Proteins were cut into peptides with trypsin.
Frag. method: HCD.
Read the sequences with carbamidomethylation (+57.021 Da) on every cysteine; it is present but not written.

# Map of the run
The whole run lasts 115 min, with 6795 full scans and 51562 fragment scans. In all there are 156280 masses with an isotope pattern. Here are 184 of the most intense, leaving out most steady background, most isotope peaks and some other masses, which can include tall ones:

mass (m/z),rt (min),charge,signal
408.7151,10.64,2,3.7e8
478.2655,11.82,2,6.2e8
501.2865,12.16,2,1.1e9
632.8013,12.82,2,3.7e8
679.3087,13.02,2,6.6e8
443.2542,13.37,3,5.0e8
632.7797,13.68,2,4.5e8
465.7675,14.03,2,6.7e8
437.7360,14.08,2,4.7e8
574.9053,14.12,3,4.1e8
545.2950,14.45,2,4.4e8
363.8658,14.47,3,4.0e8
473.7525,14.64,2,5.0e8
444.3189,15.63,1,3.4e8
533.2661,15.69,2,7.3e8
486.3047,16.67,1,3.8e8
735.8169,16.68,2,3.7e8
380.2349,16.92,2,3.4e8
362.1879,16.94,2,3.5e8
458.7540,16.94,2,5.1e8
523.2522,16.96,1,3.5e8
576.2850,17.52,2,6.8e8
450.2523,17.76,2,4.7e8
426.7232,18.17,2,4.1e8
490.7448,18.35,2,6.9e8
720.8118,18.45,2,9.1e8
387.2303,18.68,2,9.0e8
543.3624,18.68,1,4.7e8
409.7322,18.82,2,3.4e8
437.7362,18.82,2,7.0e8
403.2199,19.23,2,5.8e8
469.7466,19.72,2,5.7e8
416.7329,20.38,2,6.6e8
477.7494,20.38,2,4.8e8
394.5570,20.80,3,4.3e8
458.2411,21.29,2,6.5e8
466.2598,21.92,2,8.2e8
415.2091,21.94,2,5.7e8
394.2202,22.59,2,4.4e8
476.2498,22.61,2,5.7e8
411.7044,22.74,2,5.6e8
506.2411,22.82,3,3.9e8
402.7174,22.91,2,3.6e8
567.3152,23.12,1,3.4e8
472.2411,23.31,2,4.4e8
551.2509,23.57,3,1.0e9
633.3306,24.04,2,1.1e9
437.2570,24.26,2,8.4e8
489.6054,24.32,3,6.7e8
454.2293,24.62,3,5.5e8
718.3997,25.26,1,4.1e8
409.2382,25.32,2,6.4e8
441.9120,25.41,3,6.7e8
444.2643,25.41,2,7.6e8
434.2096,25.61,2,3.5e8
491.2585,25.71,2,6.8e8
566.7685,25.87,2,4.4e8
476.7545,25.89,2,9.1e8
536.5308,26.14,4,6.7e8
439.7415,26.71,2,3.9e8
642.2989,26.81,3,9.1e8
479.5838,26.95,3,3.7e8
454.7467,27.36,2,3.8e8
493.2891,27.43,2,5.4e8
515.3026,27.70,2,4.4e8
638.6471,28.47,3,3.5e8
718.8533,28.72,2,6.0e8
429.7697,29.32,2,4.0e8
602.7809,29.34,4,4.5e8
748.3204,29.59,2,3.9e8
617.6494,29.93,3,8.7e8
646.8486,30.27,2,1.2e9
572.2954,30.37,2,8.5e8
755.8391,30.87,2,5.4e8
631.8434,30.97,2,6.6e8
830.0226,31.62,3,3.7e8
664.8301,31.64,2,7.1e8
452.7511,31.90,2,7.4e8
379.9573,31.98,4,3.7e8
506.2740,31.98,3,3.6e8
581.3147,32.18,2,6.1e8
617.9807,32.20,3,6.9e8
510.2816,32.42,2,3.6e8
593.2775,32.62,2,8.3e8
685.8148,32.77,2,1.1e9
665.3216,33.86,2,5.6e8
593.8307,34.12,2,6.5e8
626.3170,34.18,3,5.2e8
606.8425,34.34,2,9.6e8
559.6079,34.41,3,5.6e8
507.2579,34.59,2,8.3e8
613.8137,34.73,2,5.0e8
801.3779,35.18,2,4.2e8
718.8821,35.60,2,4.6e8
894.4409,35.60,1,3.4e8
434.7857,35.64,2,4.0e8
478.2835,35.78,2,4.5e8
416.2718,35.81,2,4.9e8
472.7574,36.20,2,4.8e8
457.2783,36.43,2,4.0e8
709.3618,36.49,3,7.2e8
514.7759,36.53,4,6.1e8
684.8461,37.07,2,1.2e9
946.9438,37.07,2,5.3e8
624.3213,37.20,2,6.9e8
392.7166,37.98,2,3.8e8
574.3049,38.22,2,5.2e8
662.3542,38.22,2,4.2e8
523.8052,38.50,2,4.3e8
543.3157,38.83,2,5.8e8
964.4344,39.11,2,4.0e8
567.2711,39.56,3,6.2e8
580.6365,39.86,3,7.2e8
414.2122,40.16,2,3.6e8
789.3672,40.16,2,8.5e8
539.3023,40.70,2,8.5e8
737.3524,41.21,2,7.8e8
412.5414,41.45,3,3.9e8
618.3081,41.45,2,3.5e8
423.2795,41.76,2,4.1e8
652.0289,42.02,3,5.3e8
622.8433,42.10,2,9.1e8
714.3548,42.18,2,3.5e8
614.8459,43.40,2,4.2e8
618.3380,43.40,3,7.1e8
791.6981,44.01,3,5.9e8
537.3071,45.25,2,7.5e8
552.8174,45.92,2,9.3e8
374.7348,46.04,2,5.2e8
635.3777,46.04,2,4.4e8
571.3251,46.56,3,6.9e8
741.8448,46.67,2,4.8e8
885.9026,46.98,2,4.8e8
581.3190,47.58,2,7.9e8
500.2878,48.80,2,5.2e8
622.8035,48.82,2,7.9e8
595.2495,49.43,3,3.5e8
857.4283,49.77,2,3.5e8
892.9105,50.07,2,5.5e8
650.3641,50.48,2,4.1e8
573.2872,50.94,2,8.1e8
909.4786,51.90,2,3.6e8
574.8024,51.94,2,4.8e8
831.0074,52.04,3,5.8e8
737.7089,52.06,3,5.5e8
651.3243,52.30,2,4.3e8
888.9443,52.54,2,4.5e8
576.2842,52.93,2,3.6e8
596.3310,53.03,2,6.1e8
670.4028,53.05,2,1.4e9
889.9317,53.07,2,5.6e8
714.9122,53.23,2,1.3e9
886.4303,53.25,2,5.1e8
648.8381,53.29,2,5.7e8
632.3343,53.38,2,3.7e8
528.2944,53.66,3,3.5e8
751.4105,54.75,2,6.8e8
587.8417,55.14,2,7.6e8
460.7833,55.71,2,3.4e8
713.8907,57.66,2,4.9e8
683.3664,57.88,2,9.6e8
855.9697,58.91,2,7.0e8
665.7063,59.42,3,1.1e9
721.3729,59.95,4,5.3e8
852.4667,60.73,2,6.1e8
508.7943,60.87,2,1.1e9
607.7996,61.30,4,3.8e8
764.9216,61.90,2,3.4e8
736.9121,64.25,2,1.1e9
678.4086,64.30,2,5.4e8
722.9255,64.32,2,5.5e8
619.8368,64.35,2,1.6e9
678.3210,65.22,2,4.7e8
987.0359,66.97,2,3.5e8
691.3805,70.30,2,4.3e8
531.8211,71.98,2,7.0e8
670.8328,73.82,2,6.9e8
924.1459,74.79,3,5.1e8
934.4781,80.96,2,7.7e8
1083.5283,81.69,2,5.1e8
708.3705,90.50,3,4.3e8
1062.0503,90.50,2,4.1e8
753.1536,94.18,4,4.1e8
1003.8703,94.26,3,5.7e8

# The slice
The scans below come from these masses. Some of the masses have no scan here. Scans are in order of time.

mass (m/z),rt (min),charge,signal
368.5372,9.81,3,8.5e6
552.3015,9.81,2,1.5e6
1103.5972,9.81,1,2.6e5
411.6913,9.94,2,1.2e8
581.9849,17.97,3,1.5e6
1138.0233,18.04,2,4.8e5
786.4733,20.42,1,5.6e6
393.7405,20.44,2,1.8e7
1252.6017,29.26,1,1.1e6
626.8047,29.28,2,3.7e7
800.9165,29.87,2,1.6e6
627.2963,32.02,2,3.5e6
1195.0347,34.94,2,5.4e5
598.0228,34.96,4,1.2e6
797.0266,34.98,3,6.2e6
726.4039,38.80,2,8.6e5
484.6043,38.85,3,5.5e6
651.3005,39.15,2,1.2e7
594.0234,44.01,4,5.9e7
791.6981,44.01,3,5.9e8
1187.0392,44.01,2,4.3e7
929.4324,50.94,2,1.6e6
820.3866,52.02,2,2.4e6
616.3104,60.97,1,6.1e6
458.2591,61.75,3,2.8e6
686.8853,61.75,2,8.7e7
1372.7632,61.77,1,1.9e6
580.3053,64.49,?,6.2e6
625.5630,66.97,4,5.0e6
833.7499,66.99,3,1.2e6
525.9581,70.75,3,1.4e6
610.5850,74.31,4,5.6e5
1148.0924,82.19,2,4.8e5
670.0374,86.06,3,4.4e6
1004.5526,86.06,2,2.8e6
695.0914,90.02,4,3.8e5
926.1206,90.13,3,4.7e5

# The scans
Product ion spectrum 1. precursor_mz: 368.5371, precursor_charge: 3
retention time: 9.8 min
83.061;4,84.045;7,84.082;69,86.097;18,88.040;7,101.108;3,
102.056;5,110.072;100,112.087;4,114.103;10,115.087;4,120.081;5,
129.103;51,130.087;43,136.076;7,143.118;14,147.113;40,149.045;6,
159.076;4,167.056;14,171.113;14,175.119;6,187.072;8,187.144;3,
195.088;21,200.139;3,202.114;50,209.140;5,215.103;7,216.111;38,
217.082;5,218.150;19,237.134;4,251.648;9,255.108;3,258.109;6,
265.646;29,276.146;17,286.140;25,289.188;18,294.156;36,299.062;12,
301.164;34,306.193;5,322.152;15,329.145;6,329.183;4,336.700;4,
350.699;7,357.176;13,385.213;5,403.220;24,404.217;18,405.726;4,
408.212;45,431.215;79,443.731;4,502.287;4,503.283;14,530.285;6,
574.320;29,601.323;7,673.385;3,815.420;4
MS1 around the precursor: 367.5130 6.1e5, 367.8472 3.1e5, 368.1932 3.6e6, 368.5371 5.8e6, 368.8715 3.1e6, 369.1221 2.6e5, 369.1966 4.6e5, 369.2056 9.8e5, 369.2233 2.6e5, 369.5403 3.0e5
Annotated peaks: {"y1": 147.113, "y2": 218.150, "y3": 289.188, "y4": 404.217, "y5": 503.283, "y6": 574.320, "y7": 673.385, "y8 2+": 405.726, "b2": 195.088, "b3": 294.156, "b4": 431.215, "b4 2+": 216.111, "b5": 530.285, "b5 2+": 265.646, "b6": 601.323, "b6 2+": 301.164, "b7 2+": 350.699, "b8": 815.420, "b8 2+": 408.212, "b9 2+": 443.731, "y1-H2O": 129.103, "y1-NH3": 130.087, "y2-H2O": 200.139, "b3-H2O": 276.146, "a4": 403.220, "a5": 502.287, "internal VA-CO": 143.118, "internal DA-CO": 159.076, "internal VA": 171.113, "internal DA": 187.072, "internal VH-CO": 209.140, "internal VD": 215.103, "internal VH": 237.134, "internal DAA": 258.109, "internal AVD": 286.140, "internal AVDA": 357.176, "imm(K-NH3)": 84.082, "imm(D)": 88.040, "imm(K)": 101.108, "imm(H)": 110.072}
Best candidate: HGVHVAVDAAK
Assignment confidence: near certain

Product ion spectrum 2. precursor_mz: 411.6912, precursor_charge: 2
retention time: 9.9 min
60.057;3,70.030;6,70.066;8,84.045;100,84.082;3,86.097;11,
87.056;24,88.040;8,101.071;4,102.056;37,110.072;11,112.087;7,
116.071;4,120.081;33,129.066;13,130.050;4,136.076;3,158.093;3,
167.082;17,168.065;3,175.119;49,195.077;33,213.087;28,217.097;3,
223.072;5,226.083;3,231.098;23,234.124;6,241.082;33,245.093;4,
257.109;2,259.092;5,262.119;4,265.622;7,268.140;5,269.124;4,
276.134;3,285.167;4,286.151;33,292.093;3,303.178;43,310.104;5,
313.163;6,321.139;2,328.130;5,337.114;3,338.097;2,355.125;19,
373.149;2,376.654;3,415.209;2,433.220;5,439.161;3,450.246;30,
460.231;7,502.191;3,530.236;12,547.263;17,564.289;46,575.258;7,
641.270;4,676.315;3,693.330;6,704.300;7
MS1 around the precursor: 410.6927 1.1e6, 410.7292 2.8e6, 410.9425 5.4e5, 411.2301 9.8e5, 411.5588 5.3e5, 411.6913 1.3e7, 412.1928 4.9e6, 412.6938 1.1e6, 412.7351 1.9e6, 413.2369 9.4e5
Annotated peaks: no assignments
Best candidate: no peptide assigned

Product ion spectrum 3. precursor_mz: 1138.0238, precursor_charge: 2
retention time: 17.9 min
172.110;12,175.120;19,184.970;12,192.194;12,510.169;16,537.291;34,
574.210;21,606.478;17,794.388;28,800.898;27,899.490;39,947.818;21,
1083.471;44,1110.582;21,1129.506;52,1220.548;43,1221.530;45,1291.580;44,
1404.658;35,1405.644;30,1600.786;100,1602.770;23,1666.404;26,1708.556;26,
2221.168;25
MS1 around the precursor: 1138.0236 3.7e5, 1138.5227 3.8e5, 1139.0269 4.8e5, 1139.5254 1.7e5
Annotated peaks: {"y1": 175.120, "y4": 537.291, "y6": 794.388, "y9": 1083.471, "y10": 1220.548, "y11": 1291.580, "y12": 1404.658, "y14": 1600.786, "y14 2+": 800.898, "b5": 574.210, "precursor-NH3 2+": 1129.506}
Best candidate: DNTNETPVLAHSSDEQPHQR
Assignment confidence: very likely

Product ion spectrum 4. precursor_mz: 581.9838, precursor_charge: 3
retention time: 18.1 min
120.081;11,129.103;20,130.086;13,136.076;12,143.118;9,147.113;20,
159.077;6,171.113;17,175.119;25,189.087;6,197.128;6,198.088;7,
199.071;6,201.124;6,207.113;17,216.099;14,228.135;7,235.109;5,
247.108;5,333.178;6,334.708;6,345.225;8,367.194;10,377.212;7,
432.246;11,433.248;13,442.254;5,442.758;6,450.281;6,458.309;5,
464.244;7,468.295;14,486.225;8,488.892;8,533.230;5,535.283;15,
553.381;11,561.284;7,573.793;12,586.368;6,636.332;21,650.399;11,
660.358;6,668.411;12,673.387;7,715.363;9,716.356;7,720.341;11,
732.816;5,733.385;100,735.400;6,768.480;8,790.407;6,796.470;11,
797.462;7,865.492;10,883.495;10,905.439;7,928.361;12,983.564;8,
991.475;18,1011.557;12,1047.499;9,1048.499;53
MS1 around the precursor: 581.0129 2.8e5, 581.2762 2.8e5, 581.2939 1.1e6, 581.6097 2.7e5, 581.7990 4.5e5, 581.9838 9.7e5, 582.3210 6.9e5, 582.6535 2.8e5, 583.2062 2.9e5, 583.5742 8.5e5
Annotated peaks: {"y1": 175.119, "y3": 377.212, "y4": 464.244, "y5": 535.283, "y6": 636.332, "y7": 733.385, "y7 2+": 367.194, "b4": 468.295, "b6": 668.411, "b6 2+": 334.708, "b7": 796.470, "b8": 883.495, "b8 2+": 442.254, "b9": 1011.557, "y7-NH3": 716.356, "b4-H2O": 450.281, "b6-H2O": 650.399, "b8-H2O": 865.492, "b8-H2O 2+": 433.248, "a9": 983.564, "internal AS": 159.077, "internal ST": 189.087, "internal SQ-H2O": 198.088, "internal IS": 201.124, "internal SQ": 216.099, "b8 2+ 13C": 442.758}
Best candidate: RPLTISQSQPTASTTR
Assignment confidence: near certain
Further peaks fit a co-eluting peptide: IGGGSEVEVGEK [z=2] - y1 147.113, b2 171.113, b3 228.135, y3 333.178, y4 432.246, y5 561.284, y6 660.358, y11 1047.499

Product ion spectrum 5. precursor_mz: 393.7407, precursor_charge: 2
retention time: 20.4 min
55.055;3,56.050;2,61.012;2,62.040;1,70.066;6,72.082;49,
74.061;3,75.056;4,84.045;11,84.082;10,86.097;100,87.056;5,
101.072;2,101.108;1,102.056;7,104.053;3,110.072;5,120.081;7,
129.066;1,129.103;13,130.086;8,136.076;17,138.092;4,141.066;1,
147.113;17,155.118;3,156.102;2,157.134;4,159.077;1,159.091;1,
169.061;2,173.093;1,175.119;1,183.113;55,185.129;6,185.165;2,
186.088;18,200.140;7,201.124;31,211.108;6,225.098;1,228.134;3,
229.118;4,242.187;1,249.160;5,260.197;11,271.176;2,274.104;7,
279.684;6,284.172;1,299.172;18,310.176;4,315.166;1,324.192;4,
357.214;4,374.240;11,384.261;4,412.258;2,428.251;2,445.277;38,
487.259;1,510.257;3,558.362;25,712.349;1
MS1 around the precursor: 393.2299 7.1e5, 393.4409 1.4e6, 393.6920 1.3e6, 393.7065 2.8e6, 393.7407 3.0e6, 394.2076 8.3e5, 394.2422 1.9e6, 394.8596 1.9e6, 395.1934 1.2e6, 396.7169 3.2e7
Annotated peaks: {"y1": 147.113, "y2": 260.197, "y3": 374.240, "y4": 445.277, "y5": 558.362, "y5 2+": 279.684, "b2": 229.118, "y1-H2O": 129.103, "y1-NH3": 130.086, "y2-H2O": 242.187, "y3-NH3": 357.214, "y4-NH3": 428.251, "b2-H2O": 211.108, "b3-H2O": 324.192, "b5-NH3": 510.257, "a1": 102.056, "a2": 201.124, "internal LA-CO": 157.134, "internal LA": 185.129, "internal AN": 186.088, "internal NI-CO": 200.140, "internal NI": 228.134, "internal LAN": 299.172, "internal LANI": 412.258, "imm(V)": 72.082, "imm(E-H2O)": 84.045, "imm(K-NH3)": 84.082, "imm(L/I)": 86.097, "imm(N)": 87.056, "imm(K)": 101.108}
Best candidate: EVLANIK
Assignment confidence: very likely
Other possibilities: EVIANIK, long shot
I/L variants: identical fragment masses.

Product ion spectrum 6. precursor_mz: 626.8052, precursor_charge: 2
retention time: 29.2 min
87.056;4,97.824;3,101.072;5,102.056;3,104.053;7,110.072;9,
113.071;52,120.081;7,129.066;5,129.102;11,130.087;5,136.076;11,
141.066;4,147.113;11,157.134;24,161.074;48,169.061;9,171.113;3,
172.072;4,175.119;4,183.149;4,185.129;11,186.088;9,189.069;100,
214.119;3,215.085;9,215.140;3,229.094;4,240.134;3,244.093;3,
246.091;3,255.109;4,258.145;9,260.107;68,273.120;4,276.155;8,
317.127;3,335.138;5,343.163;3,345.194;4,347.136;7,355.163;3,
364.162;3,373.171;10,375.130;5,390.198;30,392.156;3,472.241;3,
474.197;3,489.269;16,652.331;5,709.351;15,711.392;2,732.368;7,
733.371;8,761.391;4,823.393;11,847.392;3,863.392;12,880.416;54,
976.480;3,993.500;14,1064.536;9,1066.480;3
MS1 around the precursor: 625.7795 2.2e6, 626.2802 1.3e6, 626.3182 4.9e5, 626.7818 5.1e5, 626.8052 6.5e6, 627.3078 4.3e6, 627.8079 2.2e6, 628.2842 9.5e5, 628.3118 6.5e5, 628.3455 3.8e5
Annotated peaks: {"y1": 147.113, "y2": 276.155, "y3": 390.198, "y4": 489.269, "y5": 652.331, "y6": 709.351, "y7": 823.393, "y8": 880.416, "y9": 993.500, "y10": 1064.536, "b2": 189.069, "b3": 260.107, "y1-H2O": 129.102, "y1-NH3": 130.087, "y2-H2O": 258.145, "y3-NH3": 373.171, "y4-NH3": 472.241, "y9-NH3": 976.480, "a2": 161.074, "internal AL-CO": 157.134, "internal LG": 171.113, "internal GN": 172.072, "internal AL": 185.129, "internal VN": 214.119, "internal GNG": 229.094, "internal NE": 244.093, "internal VNE": 343.163, "internal GNGY": 392.156, "imm(N)": 87.056, "imm(E)": 102.056, "imm(M)": 104.053, "imm(Y)": 136.076}
Best candidate: GMALGNGYVNEK
Assignment confidence: near certain

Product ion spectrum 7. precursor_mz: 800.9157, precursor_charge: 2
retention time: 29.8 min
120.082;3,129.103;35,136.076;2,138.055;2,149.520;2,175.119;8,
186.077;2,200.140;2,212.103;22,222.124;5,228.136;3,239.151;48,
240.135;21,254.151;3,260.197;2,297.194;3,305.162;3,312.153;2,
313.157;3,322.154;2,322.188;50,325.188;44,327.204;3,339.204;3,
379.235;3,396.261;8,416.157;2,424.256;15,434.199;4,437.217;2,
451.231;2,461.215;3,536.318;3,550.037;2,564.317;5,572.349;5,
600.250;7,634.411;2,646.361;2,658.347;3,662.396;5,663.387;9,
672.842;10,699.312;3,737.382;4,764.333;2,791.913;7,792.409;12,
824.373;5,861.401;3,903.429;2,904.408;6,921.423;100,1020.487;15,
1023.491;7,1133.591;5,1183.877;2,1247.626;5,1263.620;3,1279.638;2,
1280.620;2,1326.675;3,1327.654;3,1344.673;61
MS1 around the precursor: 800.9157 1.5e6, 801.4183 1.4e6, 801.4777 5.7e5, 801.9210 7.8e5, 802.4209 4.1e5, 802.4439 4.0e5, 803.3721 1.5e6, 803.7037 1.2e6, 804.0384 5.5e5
Annotated peaks: {"y1": 175.119, "y2": 322.188, "y3": 437.217, "y6": 824.373, "y7": 921.423, "y7 2+": 461.215, "y8": 1020.487, "y9": 1133.591, "y10": 1247.626, "y11": 1344.673, "y11 2+": 672.842, "b11": 1279.638, "y2-NH3": 305.162, "y7-H2O": 903.429, "y7-NH3": 904.408, "y11-H2O": 1326.675, "y11-NH3": 1327.654, "b2-H2O": 239.151, "b2-NH3": 240.135, "b4-NH3": 451.231, "b5-NH3": 564.317, "b6-H2O": 662.396, "b6-NH3": 663.387, "precursor-H2O 2+": 791.913, "precursor-NH3 2+": 792.409, "internal NL-CO": 200.140, "internal PN": 212.103, "internal NL": 228.136, "internal PSH": 322.154, "internal PNL": 325.188, "internal NLV": 327.204, "internal HYD": 416.157, "internal PNLV": 424.256, "imm(F)": 120.082, "imm(Y)": 136.076}
Best candidate: QKPNLVPSHYDFR
Assignment confidence: near certain

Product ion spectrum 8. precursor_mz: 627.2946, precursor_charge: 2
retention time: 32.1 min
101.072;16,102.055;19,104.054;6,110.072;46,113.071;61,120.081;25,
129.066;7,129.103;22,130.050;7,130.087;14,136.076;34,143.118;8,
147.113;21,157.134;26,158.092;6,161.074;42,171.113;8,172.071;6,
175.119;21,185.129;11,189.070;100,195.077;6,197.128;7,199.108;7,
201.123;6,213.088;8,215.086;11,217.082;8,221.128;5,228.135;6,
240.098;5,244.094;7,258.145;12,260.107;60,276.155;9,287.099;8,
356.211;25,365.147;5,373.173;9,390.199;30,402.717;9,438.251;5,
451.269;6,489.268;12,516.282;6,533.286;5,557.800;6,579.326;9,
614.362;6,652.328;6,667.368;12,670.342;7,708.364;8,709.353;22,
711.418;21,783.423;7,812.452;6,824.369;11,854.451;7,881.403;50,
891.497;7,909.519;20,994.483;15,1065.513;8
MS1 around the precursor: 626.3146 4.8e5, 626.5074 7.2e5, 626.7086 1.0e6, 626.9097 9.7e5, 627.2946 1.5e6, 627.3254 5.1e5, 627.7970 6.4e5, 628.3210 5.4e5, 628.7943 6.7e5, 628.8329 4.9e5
Against scan 6, this peptide measures about 0.98 Da heavier. The peaks in common include scan 6's b2, b3, y1, y2, y3, y4, y5 and y6. Moved by the same mass: that scan's y8 to 881.403, y9 to 994.483, y10 to 1065.513.
Annotated peaks: {"y1": 147.113, "y2": 276.155, "y3": 390.199, "y4": 489.268, "y5": 652.328, "y6": 709.353, "y8": 881.403, "y9": 994.483, "y10": 1065.513, "b2": 189.070, "b3": 260.107, "y1-H2O": 129.103, "y1-NH3": 130.087, "y2-H2O": 258.145, "y3-NH3": 373.173, "a2": 161.074, "internal LG-CO": 143.118, "internal AL-CO": 157.134, "internal LG": 171.113, "internal AL": 185.129, "internal NE": 244.094, "imm(E)": 102.055, "imm(M)": 104.054, "imm(Y)": 136.076}
Best candidate: GMALGN[Deamidated]GYVNEK
Assignment confidence: near certain

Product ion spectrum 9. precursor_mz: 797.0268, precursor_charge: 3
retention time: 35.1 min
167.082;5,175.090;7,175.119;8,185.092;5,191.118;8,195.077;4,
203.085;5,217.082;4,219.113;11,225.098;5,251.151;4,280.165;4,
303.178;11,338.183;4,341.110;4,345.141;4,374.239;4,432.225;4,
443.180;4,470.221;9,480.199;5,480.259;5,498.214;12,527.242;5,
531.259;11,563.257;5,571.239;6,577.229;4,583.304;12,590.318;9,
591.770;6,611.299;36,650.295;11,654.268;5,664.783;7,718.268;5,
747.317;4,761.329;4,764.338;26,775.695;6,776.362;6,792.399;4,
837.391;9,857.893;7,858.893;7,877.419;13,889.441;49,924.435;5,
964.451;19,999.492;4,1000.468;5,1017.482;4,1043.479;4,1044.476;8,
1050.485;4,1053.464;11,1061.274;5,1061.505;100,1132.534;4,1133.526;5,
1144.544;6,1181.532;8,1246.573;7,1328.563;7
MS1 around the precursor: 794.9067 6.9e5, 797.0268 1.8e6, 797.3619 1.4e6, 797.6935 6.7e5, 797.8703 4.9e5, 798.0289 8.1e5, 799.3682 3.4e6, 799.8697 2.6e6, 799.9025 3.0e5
Annotated peaks: {"y1": 175.119, "y2": 303.178, "y3": 432.225, "y4": 563.257, "y5": 650.295, "y6": 764.338, "y7": 877.419, "y8": 964.451, "y9": 1061.505, "y9 2+": 531.259, "b2": 203.085, "b5": 498.214, "b6": 611.299, "b8": 837.391, "b9": 924.435, "b10": 1053.464, "b10 2+": 527.242, "b11": 1181.532, "b12": 1328.563, "b12 2+": 664.783, "y6-NH3": 747.317, "y9-H2O": 1043.479, "y9-NH3": 1044.476, "y10-CH4SO": 1144.544, "b5-H2O": 480.199, "a2": 175.090, "a5": 470.221, "a6": 583.304, "precursor-CH4SO 3+": 775.695, "internal PS-H2O": 167.082, "internal PS": 185.092, "internal ES": 217.082, "internal SH": 225.098, "internal HL": 251.151, "internal SHL": 338.183, "internal SEQ": 345.141, "internal PESE": 443.180, "internal PESEQ": 571.239, "internal PESEQM[Oxidation]": 718.268}
Best candidate: MAASHLPESEQM[Oxidation]PSLNSMEQR
Assignment confidence: near certain

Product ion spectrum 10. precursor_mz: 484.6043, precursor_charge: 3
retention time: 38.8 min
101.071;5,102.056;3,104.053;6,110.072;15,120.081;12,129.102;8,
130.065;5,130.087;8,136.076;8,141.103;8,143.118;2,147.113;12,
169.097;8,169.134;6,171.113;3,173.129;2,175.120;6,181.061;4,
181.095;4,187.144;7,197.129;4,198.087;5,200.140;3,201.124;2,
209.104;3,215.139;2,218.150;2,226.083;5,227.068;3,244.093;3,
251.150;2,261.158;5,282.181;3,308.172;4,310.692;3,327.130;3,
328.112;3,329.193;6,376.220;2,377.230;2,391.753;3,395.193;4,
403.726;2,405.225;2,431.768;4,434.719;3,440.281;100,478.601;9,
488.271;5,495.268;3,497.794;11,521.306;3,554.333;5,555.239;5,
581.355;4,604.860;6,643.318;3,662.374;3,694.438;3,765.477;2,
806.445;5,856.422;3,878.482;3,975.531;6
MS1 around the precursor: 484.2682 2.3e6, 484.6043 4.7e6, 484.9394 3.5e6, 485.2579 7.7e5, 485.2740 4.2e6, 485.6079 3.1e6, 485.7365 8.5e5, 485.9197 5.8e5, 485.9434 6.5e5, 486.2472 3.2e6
Annotated peaks: {"y1": 175.120, "y3": 329.193, "y7 2+": 391.753, "y8 2+": 440.281, "y9 2+": 497.794, "y10 2+": 554.333, "y11 2+": 604.860, "y12 2+": 662.374, "b2": 244.093, "y5-NH3": 581.355, "y6-NH3": 694.438, "y7-NH3": 765.477, "y8-NH3 2+": 431.768, "b2-H2O": 226.083, "b2-NH3": 227.068, "b3-H2O": 327.130, "b3-NH3": 328.112, "b5-H2O": 555.239, "a1": 101.071, "precursor-H2O 3+": 478.601, "internal PA-CO": 141.103, "internal PA": 169.097, "internal TL-CO": 187.144, "internal TL-H2O": 197.129, "internal TL": 215.139, "internal PAL": 282.181}
Best candidate: QDTLDPALLRPGR
Assignment confidence: near certain

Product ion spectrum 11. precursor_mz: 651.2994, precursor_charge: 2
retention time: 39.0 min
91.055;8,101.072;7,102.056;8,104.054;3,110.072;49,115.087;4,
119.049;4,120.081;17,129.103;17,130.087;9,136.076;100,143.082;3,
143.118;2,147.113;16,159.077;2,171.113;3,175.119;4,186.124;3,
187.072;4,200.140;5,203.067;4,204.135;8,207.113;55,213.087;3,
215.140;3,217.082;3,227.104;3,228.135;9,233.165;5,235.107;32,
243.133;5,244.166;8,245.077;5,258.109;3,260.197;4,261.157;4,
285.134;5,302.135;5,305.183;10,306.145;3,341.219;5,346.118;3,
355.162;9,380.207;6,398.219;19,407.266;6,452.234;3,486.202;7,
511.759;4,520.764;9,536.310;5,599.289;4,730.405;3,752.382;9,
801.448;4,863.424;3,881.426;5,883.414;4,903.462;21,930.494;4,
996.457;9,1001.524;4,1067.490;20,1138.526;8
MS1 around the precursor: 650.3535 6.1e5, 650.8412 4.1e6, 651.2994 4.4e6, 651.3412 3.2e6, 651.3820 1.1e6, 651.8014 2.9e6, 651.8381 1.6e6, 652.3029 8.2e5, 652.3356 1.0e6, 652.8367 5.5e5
Annotated peaks: {"y1": 147.113, "y2": 260.197, "y3": 407.266, "y4": 536.310, "y6": 752.382, "y7": 881.426, "y8": 996.457, "y9": 1067.490, "y10": 1138.526, "b2": 235.107, "b3": 306.145, "y1-H2O": 129.103, "y1-NH3": 130.087, "y7-H2O": 863.424, "a2": 207.113, "internal AA-CO": 115.087, "internal AA": 143.082, "internal AD-CO": 159.077, "internal AD": 187.072, "internal TD": 217.082, "internal DE": 245.077, "internal AAD": 258.109, "imm(E)": 102.056, "imm(F)": 120.081, "imm(Y)": 136.076}
Best candidate: YAADETDEFLK
Assignment confidence: near certain

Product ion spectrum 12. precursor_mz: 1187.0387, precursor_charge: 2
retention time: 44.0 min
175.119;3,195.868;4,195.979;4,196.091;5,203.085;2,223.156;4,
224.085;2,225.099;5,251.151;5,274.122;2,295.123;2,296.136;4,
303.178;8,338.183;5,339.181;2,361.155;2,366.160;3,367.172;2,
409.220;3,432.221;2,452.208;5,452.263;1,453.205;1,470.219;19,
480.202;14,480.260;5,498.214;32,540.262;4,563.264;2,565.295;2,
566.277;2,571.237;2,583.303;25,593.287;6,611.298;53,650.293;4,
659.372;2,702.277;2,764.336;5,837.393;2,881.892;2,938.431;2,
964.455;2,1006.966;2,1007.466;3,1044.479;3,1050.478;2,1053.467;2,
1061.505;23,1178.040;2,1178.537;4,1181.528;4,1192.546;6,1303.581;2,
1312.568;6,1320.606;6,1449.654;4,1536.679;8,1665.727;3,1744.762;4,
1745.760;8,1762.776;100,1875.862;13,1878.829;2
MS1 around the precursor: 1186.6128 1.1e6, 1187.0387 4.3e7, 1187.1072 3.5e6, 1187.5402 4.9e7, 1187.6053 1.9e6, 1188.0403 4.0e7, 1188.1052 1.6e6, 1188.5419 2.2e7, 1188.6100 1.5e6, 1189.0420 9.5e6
Compared with scan 9, this peptide measures about 16.00 Da lighter. Recurring here: that scan's y1, y2, y3, y4, y5, y6, y8 and y9. Moved by the same mass: that scan's b12 to 1312.568.
Annotated peaks: {"y1": 175.119, "y2": 303.178, "y3": 432.221, "y4": 563.264, "y5": 650.293, "y6": 764.336, "y8": 964.455, "y9": 1061.505, "y10": 1192.546, "y11": 1320.606, "y12": 1449.654, "y13": 1536.679, "y14": 1665.727, "y15": 1762.776, "y15 2+": 881.892, "y16": 1875.862, "y16 2+": 938.431, "y17 2+": 1006.966, "y18 2+": 1050.478, "b2": 203.085, "b3": 274.122, "b4": 361.155, "b5": 498.214, "b6": 611.298, "b8": 837.393, "b10": 1053.467, "b11": 1181.528, "b12": 1312.568, "y9-NH3": 1044.479, "y11-NH3": 1303.581, "y15-H2O": 1744.762, "y15-NH3": 1745.760, "b5-H2O": 480.202, "b6-H2O": 593.287, "a5": 470.219, "a6": 583.303, "precursor-H2O 2+": 1178.040, "internal HL-CO": 223.156, "internal SH": 225.099, "internal HL": 251.151, "internal ASH": 296.136, "internal SHL": 338.183, "internal AASH": 367.172, "internal ASHL": 409.220, "internal PESEQ": 571.237, "internal PESEQM": 702.277, "y17 2+ 13C": 1007.466, "precursor-H2O 2+ 13C": 1178.537}
Best candidate: MAASHLPESEQMPSLNSMEQR
Assignment confidence: near certain

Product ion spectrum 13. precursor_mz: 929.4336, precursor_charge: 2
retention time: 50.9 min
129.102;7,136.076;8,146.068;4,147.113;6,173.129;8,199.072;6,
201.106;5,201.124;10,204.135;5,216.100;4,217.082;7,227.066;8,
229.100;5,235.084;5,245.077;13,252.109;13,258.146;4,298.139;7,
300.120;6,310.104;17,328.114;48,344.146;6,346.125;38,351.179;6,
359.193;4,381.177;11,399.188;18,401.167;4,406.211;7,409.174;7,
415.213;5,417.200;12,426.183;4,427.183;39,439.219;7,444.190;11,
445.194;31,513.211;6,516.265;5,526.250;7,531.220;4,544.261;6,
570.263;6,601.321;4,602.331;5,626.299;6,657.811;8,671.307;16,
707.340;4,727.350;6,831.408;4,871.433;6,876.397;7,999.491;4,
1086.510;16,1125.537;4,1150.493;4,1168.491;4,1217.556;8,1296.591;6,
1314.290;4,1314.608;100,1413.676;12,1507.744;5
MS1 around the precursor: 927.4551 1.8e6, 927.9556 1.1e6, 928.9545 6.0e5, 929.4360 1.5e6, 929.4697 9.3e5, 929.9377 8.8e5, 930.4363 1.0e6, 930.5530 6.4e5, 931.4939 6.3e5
Annotated peaks: {"y1": 147.113, "y3": 439.219, "y4": 570.263, "y5": 671.307, "y8": 999.491, "y9": 1086.510, "y10": 1217.556, "y11": 1314.608, "y11 2+": 657.811, "y12": 1413.676, "y12 2+": 707.340, "b2": 245.077, "b3": 346.125, "b4": 445.194, "b5": 544.261, "y1-H2O": 129.102, "y2-H2O": 258.146, "y11-H2O": 1296.591, "b2-H2O": 227.066, "b3-H2O": 328.114, "b4-H2O": 427.183, "b5-H2O": 526.250, "a2": 217.082, "a4": 417.200, "a5": 516.265, "internal TV-CO": 173.129, "internal PM-CO": 201.106, "internal TV": 201.124, "internal SQ": 216.100, "internal PM": 229.100, "internal PMSQ": 444.190, "internal PMSQS": 531.220, "imm(Y)": 136.076}
Best candidate: EDTVVPMSQSITMYEK
Assignment confidence: near certain

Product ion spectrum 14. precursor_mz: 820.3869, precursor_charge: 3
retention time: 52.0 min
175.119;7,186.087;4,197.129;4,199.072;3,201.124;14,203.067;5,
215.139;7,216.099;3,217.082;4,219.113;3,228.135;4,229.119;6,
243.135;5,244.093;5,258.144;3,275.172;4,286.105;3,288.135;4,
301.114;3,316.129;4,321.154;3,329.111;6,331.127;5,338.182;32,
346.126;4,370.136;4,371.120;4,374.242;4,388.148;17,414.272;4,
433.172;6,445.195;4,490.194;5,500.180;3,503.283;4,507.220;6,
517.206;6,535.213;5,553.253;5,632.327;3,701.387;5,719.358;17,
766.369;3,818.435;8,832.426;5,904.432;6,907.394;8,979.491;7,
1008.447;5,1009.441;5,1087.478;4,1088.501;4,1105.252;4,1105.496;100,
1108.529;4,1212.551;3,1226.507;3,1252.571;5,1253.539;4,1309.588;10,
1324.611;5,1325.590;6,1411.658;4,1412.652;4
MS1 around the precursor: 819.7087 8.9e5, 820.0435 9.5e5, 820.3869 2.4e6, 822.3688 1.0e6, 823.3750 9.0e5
Annotated peaks: {"y2": 275.172, "y3": 374.242, "y4": 503.283, "y5": 632.327, "y6": 719.358, "y7": 818.435, "y11": 1325.590, "b2": 243.135, "y2-NH3": 258.144, "a2": 215.139}
Best candidate: ELASEGNGFNINDDYVSEEVQK isolated at M+2
Assignment confidence: likely
Other possibilities: ELASEGN[Deamidated]GFNINDDYVSEEVQK isolated at M+1, long shot
The 1 Da shift has two readings: isotope or deamidation.

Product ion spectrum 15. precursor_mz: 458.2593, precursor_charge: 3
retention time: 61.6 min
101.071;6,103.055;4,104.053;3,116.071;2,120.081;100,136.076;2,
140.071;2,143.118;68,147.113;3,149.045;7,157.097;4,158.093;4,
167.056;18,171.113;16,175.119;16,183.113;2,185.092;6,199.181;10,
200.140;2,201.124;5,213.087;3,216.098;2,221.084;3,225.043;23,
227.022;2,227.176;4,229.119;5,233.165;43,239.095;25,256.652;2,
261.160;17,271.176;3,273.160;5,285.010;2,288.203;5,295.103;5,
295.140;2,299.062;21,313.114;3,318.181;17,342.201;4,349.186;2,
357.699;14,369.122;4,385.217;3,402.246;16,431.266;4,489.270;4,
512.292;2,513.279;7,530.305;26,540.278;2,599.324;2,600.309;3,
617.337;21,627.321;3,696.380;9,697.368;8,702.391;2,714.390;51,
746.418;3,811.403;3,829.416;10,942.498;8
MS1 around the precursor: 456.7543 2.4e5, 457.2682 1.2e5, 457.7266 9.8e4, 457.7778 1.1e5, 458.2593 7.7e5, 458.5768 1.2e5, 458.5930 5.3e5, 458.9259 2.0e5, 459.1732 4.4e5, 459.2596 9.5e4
Annotated peaks: {"y1": 175.119, "y2": 288.203, "y3": 402.246, "y4": 530.305, "y5": 617.337, "y6": 714.390, "y6 2+": 357.699, "y7": 829.416, "y8": 942.498, "b2": 171.113, "b3": 318.181, "b4": 431.266, "y1-NH3": 158.093, "y2-NH3": 271.176, "y3-NH3": 385.217, "y4-H2O": 512.292, "y4-NH3": 513.279, "y5-H2O": 599.324, "y5-NH3": 600.309, "y6-H2O": 696.380, "y6-NH3": 697.368, "y6-NH3 2+": 349.186, "y7-H2O": 811.403, "a2": 143.118, "internal PS-CO": 157.097, "internal PS": 185.092, "internal II-CO": 199.181, "internal ID-CO": 201.124, "internal DP": 213.087, "internal SQ": 216.098, "internal II": 227.176, "internal ID": 229.119, "internal LF-CO": 233.165, "internal LF": 261.160, "internal IID": 342.201, "internal FIID": 489.270, "internal PSQNL": 540.278, "imm(Q)": 101.071, "imm(F)": 120.081}
Best candidate: GLFIIDPSQNLR
Assignment confidence: near certain

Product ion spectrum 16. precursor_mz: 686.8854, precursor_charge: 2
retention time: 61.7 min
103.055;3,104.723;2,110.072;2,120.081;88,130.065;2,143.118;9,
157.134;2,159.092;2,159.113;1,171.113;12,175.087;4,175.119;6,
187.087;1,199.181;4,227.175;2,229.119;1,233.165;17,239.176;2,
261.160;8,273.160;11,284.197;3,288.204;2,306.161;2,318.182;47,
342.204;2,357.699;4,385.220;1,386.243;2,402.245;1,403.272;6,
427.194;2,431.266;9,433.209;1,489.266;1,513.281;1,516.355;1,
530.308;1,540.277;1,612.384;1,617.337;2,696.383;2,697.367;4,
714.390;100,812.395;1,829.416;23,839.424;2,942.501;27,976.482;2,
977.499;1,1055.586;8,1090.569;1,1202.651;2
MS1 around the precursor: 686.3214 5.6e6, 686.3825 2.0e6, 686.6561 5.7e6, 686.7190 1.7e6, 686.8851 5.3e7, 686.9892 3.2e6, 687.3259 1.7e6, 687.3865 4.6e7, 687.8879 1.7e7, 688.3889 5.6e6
Same neutral mass as scan 15, at another charge and at about the same time. Shared peaks include that scan's y2, y3, y4, y5, y6, y6 2+, y7 and y8.
Annotated peaks: {"y1": 175.119, "y2": 288.204, "y3": 402.245, "y4": 530.308, "y5": 617.337, "y6": 714.390, "y6 2+": 357.699, "y7": 829.416, "y8": 942.501, "y9": 1055.586, "y10": 1202.651, "b2": 171.113, "b3": 318.182, "b4": 431.266, "y3-NH3": 385.220, "y4-NH3": 513.281, "y6-H2O": 696.383, "y6-NH3": 697.367, "y7-NH3": 812.395, "a2": 143.118, "a4": 403.272, "internal II-CO": 199.181, "internal II": 227.175, "internal ID": 229.119, "internal LF-CO": 233.165, "internal LF": 261.160, "internal IID": 342.204, "internal PSQN": 427.194, "internal PSQNL": 540.277, "imm(F)": 120.081}
Best candidate: GLFIIDPSQNLR
Assignment confidence: near certain

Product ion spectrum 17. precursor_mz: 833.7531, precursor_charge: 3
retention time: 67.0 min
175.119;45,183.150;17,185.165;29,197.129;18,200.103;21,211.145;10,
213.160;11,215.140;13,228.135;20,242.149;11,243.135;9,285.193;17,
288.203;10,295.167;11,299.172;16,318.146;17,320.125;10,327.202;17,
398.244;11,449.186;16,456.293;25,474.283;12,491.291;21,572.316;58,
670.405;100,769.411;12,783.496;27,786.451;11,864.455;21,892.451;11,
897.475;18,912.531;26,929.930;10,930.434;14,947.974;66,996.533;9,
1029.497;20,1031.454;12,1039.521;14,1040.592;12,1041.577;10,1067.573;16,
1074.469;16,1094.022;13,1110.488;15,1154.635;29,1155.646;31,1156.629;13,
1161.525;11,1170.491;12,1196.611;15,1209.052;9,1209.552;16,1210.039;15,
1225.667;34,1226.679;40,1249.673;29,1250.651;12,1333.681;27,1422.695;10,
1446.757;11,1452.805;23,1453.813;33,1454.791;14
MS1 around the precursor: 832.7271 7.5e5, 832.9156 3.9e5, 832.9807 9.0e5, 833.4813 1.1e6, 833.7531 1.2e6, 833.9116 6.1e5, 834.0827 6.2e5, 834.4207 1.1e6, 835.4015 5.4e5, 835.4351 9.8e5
Annotated peaks: {"y1": 175.119, "y6": 769.411, "y7": 897.475, "y8": 996.533, "y9": 1067.573, "y10": 1196.611, "y11": 1333.681, "y12": 1446.757, "y16 2+": 947.974, "y17 2+": 1029.497, "y18 2+": 1094.022, "b3": 200.103, "internal AGI": 242.149, "internal AVQ": 299.172, "internal YPG": 318.146, "internal PGYM": 449.186}
Best candidate: AAGIEYPGYMIHEAVQWSAIHR
Assignment confidence: very likely

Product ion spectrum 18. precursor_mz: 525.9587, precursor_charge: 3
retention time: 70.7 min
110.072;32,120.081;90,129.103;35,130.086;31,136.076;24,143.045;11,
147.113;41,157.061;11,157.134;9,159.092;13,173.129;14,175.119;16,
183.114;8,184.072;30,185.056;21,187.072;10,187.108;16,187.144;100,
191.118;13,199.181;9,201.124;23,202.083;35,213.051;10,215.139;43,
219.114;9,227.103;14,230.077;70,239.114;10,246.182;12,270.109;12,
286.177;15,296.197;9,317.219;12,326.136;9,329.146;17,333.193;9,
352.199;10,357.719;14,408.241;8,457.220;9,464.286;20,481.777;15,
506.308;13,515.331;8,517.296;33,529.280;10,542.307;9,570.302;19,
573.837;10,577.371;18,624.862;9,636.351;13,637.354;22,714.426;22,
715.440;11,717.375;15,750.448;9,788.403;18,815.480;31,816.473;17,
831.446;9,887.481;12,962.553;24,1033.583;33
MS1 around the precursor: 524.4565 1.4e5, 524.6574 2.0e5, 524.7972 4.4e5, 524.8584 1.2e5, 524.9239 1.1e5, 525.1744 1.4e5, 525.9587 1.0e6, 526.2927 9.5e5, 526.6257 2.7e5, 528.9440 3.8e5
Annotated peaks: {"y1": 147.113, "y2": 246.182, "y3": 317.219, "y4": 464.286, "y5": 577.371, "y6": 714.426, "y6 2+": 357.719, "y7": 815.480, "y7 2+": 408.241, "y8": 962.553, "y8 2+": 481.777, "y9": 1033.583, "y9 2+": 517.296, "y10 2+": 573.837, "b2": 230.077, "b3": 329.146, "y1-H2O": 129.103, "y1-NH3": 130.086, "b2-NH3": 213.051, "a2": 202.083, "internal VT-CO": 173.129, "internal VT-H2O": 183.114, "internal TL-CO": 187.144, "internal AF-CO": 191.118, "internal VT": 201.124, "internal TL": 215.139, "internal AF": 219.114, "internal TH": 239.114, "internal TLA": 286.177, "internal THL": 352.199, "internal AFTH": 457.220, "imm(H)": 110.072, "imm(F)": 120.081}
Best candidate: NDVTLAFTHLFAVK
Assignment confidence: near certain

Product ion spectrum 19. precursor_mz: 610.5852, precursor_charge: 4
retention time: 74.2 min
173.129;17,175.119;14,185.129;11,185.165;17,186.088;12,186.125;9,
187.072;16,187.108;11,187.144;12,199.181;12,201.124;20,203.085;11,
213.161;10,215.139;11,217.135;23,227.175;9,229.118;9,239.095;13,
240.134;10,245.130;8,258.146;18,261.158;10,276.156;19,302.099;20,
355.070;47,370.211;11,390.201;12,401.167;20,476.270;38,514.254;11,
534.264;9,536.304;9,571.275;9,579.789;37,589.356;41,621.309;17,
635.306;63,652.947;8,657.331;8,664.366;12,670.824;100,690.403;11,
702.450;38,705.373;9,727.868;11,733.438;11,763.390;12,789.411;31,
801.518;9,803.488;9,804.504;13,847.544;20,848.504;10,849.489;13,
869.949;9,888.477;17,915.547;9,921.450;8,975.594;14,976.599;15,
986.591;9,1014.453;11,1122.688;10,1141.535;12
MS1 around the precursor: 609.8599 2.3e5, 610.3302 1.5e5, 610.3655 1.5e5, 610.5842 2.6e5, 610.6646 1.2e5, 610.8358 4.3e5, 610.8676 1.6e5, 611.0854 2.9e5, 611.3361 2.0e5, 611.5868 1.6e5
Annotated peaks: {"y2": 276.156, "y4": 476.270, "y5": 589.356, "y6": 702.450, "y7": 801.518, "y8": 915.547, "y9": 986.591, "b2": 185.129, "b6": 705.373, "b8": 921.450, "b10": 1141.535, "b10 2+": 571.275, "b11 2+": 635.306, "b12 2+": 670.824, "y2-H2O": 258.146, "internal GQAL": 370.211}
Best candidate: LAVHFHDTYGQALANVLISIEK
Assignment confidence: near certain

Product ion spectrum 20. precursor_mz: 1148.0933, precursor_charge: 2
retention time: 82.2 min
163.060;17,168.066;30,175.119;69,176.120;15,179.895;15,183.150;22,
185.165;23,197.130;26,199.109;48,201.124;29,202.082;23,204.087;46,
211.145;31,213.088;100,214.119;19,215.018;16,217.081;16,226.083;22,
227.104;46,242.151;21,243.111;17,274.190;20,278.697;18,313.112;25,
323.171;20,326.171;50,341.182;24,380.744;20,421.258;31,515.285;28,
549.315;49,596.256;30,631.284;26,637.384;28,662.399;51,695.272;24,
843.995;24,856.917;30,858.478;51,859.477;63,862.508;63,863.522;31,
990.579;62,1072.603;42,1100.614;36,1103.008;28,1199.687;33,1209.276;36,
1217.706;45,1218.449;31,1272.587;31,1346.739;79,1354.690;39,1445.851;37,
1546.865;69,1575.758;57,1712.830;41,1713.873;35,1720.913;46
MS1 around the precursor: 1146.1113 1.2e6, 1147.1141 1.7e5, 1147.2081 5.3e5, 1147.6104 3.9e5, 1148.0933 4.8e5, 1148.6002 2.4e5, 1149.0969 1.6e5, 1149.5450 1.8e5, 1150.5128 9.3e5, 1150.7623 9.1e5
Annotated peaks: {"y1": 175.119, "y2": 274.190, "y3": 421.258, "y4": 549.315, "y5": 662.399, "y7": 862.508, "y8": 990.579, "y10": 1217.706, "y11": 1346.739, "y13": 1546.865, "y15": 1720.913, "b2": 214.119, "y10-H2O": 1199.687, "y1 13C": 176.120}
Best candidate: VNTDGSSSTVENLQSLLQFVR isolated at M+1
Assignment confidence: near certain

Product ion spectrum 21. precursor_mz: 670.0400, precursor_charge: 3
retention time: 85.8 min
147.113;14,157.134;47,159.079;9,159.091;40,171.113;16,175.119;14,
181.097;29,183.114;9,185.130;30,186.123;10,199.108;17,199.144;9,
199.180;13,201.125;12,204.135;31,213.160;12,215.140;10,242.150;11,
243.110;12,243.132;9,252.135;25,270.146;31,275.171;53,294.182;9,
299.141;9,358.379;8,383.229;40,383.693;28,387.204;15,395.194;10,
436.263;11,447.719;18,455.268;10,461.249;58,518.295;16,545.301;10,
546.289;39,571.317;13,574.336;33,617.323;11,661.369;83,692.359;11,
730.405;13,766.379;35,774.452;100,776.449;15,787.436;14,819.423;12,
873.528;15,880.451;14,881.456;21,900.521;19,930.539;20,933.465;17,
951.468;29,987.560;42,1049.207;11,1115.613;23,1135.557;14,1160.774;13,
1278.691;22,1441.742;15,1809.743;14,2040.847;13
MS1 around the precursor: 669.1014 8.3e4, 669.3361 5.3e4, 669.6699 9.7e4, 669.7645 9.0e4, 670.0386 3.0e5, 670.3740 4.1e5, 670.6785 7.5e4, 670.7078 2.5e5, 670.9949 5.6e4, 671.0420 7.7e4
Annotated peaks: {"y1": 147.113, "y2": 204.135, "y3": 275.171, "y4": 461.249, "y5": 574.336, "y6": 661.369, "y7": 774.452, "y8": 873.528, "y9": 930.539, "y10": 987.560, "y12": 1115.613, "y13": 1278.691, "y14": 1441.742, "b2": 185.130, "b4": 383.229, "b7": 730.405, "b12": 1135.557, "y2-H2O": 186.123, "b5-H2O": 436.263, "a2": 157.134, "internal PT-CO": 171.113, "internal PT-H2O": 181.097, "internal LS-H2O": 183.114, "internal PT": 199.108, "internal LS": 201.125, "internal VL": 213.160, "internal GAGG": 243.110, "internal PTA-H2O": 252.135, "internal PTA": 270.146, "internal SLW": 387.204, "internal PTALY": 546.289, "imm(W)": 159.091}
Best candidate: ALPTALYYGAGGVLSLWAGK
Assignment confidence: near certain

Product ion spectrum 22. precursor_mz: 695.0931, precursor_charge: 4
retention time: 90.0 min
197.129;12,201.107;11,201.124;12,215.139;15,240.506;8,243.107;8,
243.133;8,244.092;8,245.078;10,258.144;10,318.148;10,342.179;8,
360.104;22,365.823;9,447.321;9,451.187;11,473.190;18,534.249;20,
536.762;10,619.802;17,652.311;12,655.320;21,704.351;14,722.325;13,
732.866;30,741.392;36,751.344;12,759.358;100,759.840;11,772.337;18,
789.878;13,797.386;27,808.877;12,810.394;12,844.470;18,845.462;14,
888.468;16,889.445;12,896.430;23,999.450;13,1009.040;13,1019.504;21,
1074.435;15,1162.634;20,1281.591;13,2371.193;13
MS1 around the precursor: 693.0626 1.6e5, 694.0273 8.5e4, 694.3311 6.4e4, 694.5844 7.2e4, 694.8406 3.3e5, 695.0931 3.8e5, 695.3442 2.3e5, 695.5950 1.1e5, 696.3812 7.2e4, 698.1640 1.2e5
Annotated peaks: {"y5": 534.249, "y7": 759.358, "y8": 896.430, "y13 2+": 704.351, "y14 2+": 732.866, "y15 2+": 797.386, "y17 2+": 889.445, "b7": 772.337, "b9": 999.450, "y2-H2O": 258.144, "internal NNI": 342.179, "internal DED": 360.104, "internal IDED": 473.190}
Best candidate: DAIDEDLLNAIEGVANNIHPQNGSEK isolated at M+1
Assignment confidence: very likely

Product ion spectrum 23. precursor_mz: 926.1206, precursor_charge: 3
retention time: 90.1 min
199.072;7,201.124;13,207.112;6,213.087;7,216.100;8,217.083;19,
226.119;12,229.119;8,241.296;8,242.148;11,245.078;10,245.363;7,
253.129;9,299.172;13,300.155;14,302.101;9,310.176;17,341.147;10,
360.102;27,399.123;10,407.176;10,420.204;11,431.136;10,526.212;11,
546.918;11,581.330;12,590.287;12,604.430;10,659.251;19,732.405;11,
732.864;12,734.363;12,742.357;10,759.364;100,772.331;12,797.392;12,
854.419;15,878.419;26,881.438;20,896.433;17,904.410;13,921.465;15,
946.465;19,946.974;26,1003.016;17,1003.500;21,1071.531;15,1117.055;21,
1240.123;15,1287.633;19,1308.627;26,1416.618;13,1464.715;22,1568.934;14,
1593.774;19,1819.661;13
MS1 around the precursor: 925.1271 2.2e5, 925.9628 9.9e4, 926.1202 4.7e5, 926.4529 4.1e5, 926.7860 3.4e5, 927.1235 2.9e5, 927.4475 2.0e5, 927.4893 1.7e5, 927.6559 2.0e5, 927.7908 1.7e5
Annotated peaks: {"y4": 420.204, "y7": 759.364, "y8": 896.433, "y12": 1308.627, "y14": 1464.715, "y14 2+": 732.864, "y15": 1593.774, "y15 2+": 797.392, "y18 2+": 946.465, "y19 2+": 1003.016, "y21 2+": 1117.055, "b3": 300.155, "b6": 659.251, "b7": 772.331, "y8-H2O": 878.419, "b5-H2O": 526.212, "internal SE-H2O": 199.072, "internal ID-CO": 201.124, "internal SE": 217.083, "internal PQ": 226.119, "internal ID": 229.119, "internal DE": 245.078, "internal LNA": 299.172, "internal DED": 360.102, "y18 2+ 13C": 946.974}
Best candidate: DAIDEDLLNAIEGVANNIHPQNGSEK
Assignment confidence: very likely

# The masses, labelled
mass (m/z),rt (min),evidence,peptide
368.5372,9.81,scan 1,HGVHVAVDAAK
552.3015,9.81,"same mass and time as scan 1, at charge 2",HGVHVAVDAAK
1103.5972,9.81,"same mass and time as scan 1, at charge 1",HGVHVAVDAAK
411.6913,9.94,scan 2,unknown
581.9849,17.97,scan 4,RPLTISQSQPTASTTR
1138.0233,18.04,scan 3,DNTNETPVLAHSSDEQPHQR
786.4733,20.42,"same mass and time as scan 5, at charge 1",EVLANIK
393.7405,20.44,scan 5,EVLANIK
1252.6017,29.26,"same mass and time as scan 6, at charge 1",GMALGNGYVNEK
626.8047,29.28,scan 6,GMALGNGYVNEK
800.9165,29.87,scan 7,QKPNLVPSHYDFR
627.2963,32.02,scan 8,GMALGN[Deamidated]GYVNEK
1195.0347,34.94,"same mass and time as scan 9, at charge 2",MAASHLPESEQM[Oxidation]PSLNSMEQR
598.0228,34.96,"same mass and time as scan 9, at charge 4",MAASHLPESEQM[Oxidation]PSLNSMEQR
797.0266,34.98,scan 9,MAASHLPESEQM[Oxidation]PSLNSMEQR
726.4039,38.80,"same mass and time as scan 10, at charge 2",QDTLDPALLRPGR
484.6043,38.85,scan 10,QDTLDPALLRPGR
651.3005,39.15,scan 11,YAADETDEFLK
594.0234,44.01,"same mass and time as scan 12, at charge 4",MAASHLPESEQMPSLNSMEQR
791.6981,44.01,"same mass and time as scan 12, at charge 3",MAASHLPESEQMPSLNSMEQR
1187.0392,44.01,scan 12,MAASHLPESEQMPSLNSMEQR
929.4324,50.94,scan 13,EDTVVPMSQSITMYEK
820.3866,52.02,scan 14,ELASEGNGFNINDDYVSEEVQK isolated at M+2 (uncertain)
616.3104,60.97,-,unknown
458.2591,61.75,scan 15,GLFIIDPSQNLR
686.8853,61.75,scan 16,GLFIIDPSQNLR
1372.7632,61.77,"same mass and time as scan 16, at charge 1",GLFIIDPSQNLR
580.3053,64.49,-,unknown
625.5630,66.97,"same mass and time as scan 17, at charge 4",AAGIEYPGYMIHEAVQWSAIHR
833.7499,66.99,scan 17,AAGIEYPGYMIHEAVQWSAIHR
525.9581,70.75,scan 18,NDVTLAFTHLFAVK
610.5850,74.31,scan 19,LAVHFHDTYGQALANVLISIEK
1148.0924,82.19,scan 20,VNTDGSSSTVENLQSLLQFVR isolated at M+1
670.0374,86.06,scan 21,ALPTALYYGAGGVLSLWAGK
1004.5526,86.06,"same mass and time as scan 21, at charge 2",ALPTALYYGAGGVLSLWAGK
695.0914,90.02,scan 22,DAIDEDLLNAIEGVANNIHPQNGSEK isolated at M+1
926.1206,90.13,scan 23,DAIDEDLLNAIEGVANNIHPQNGSEK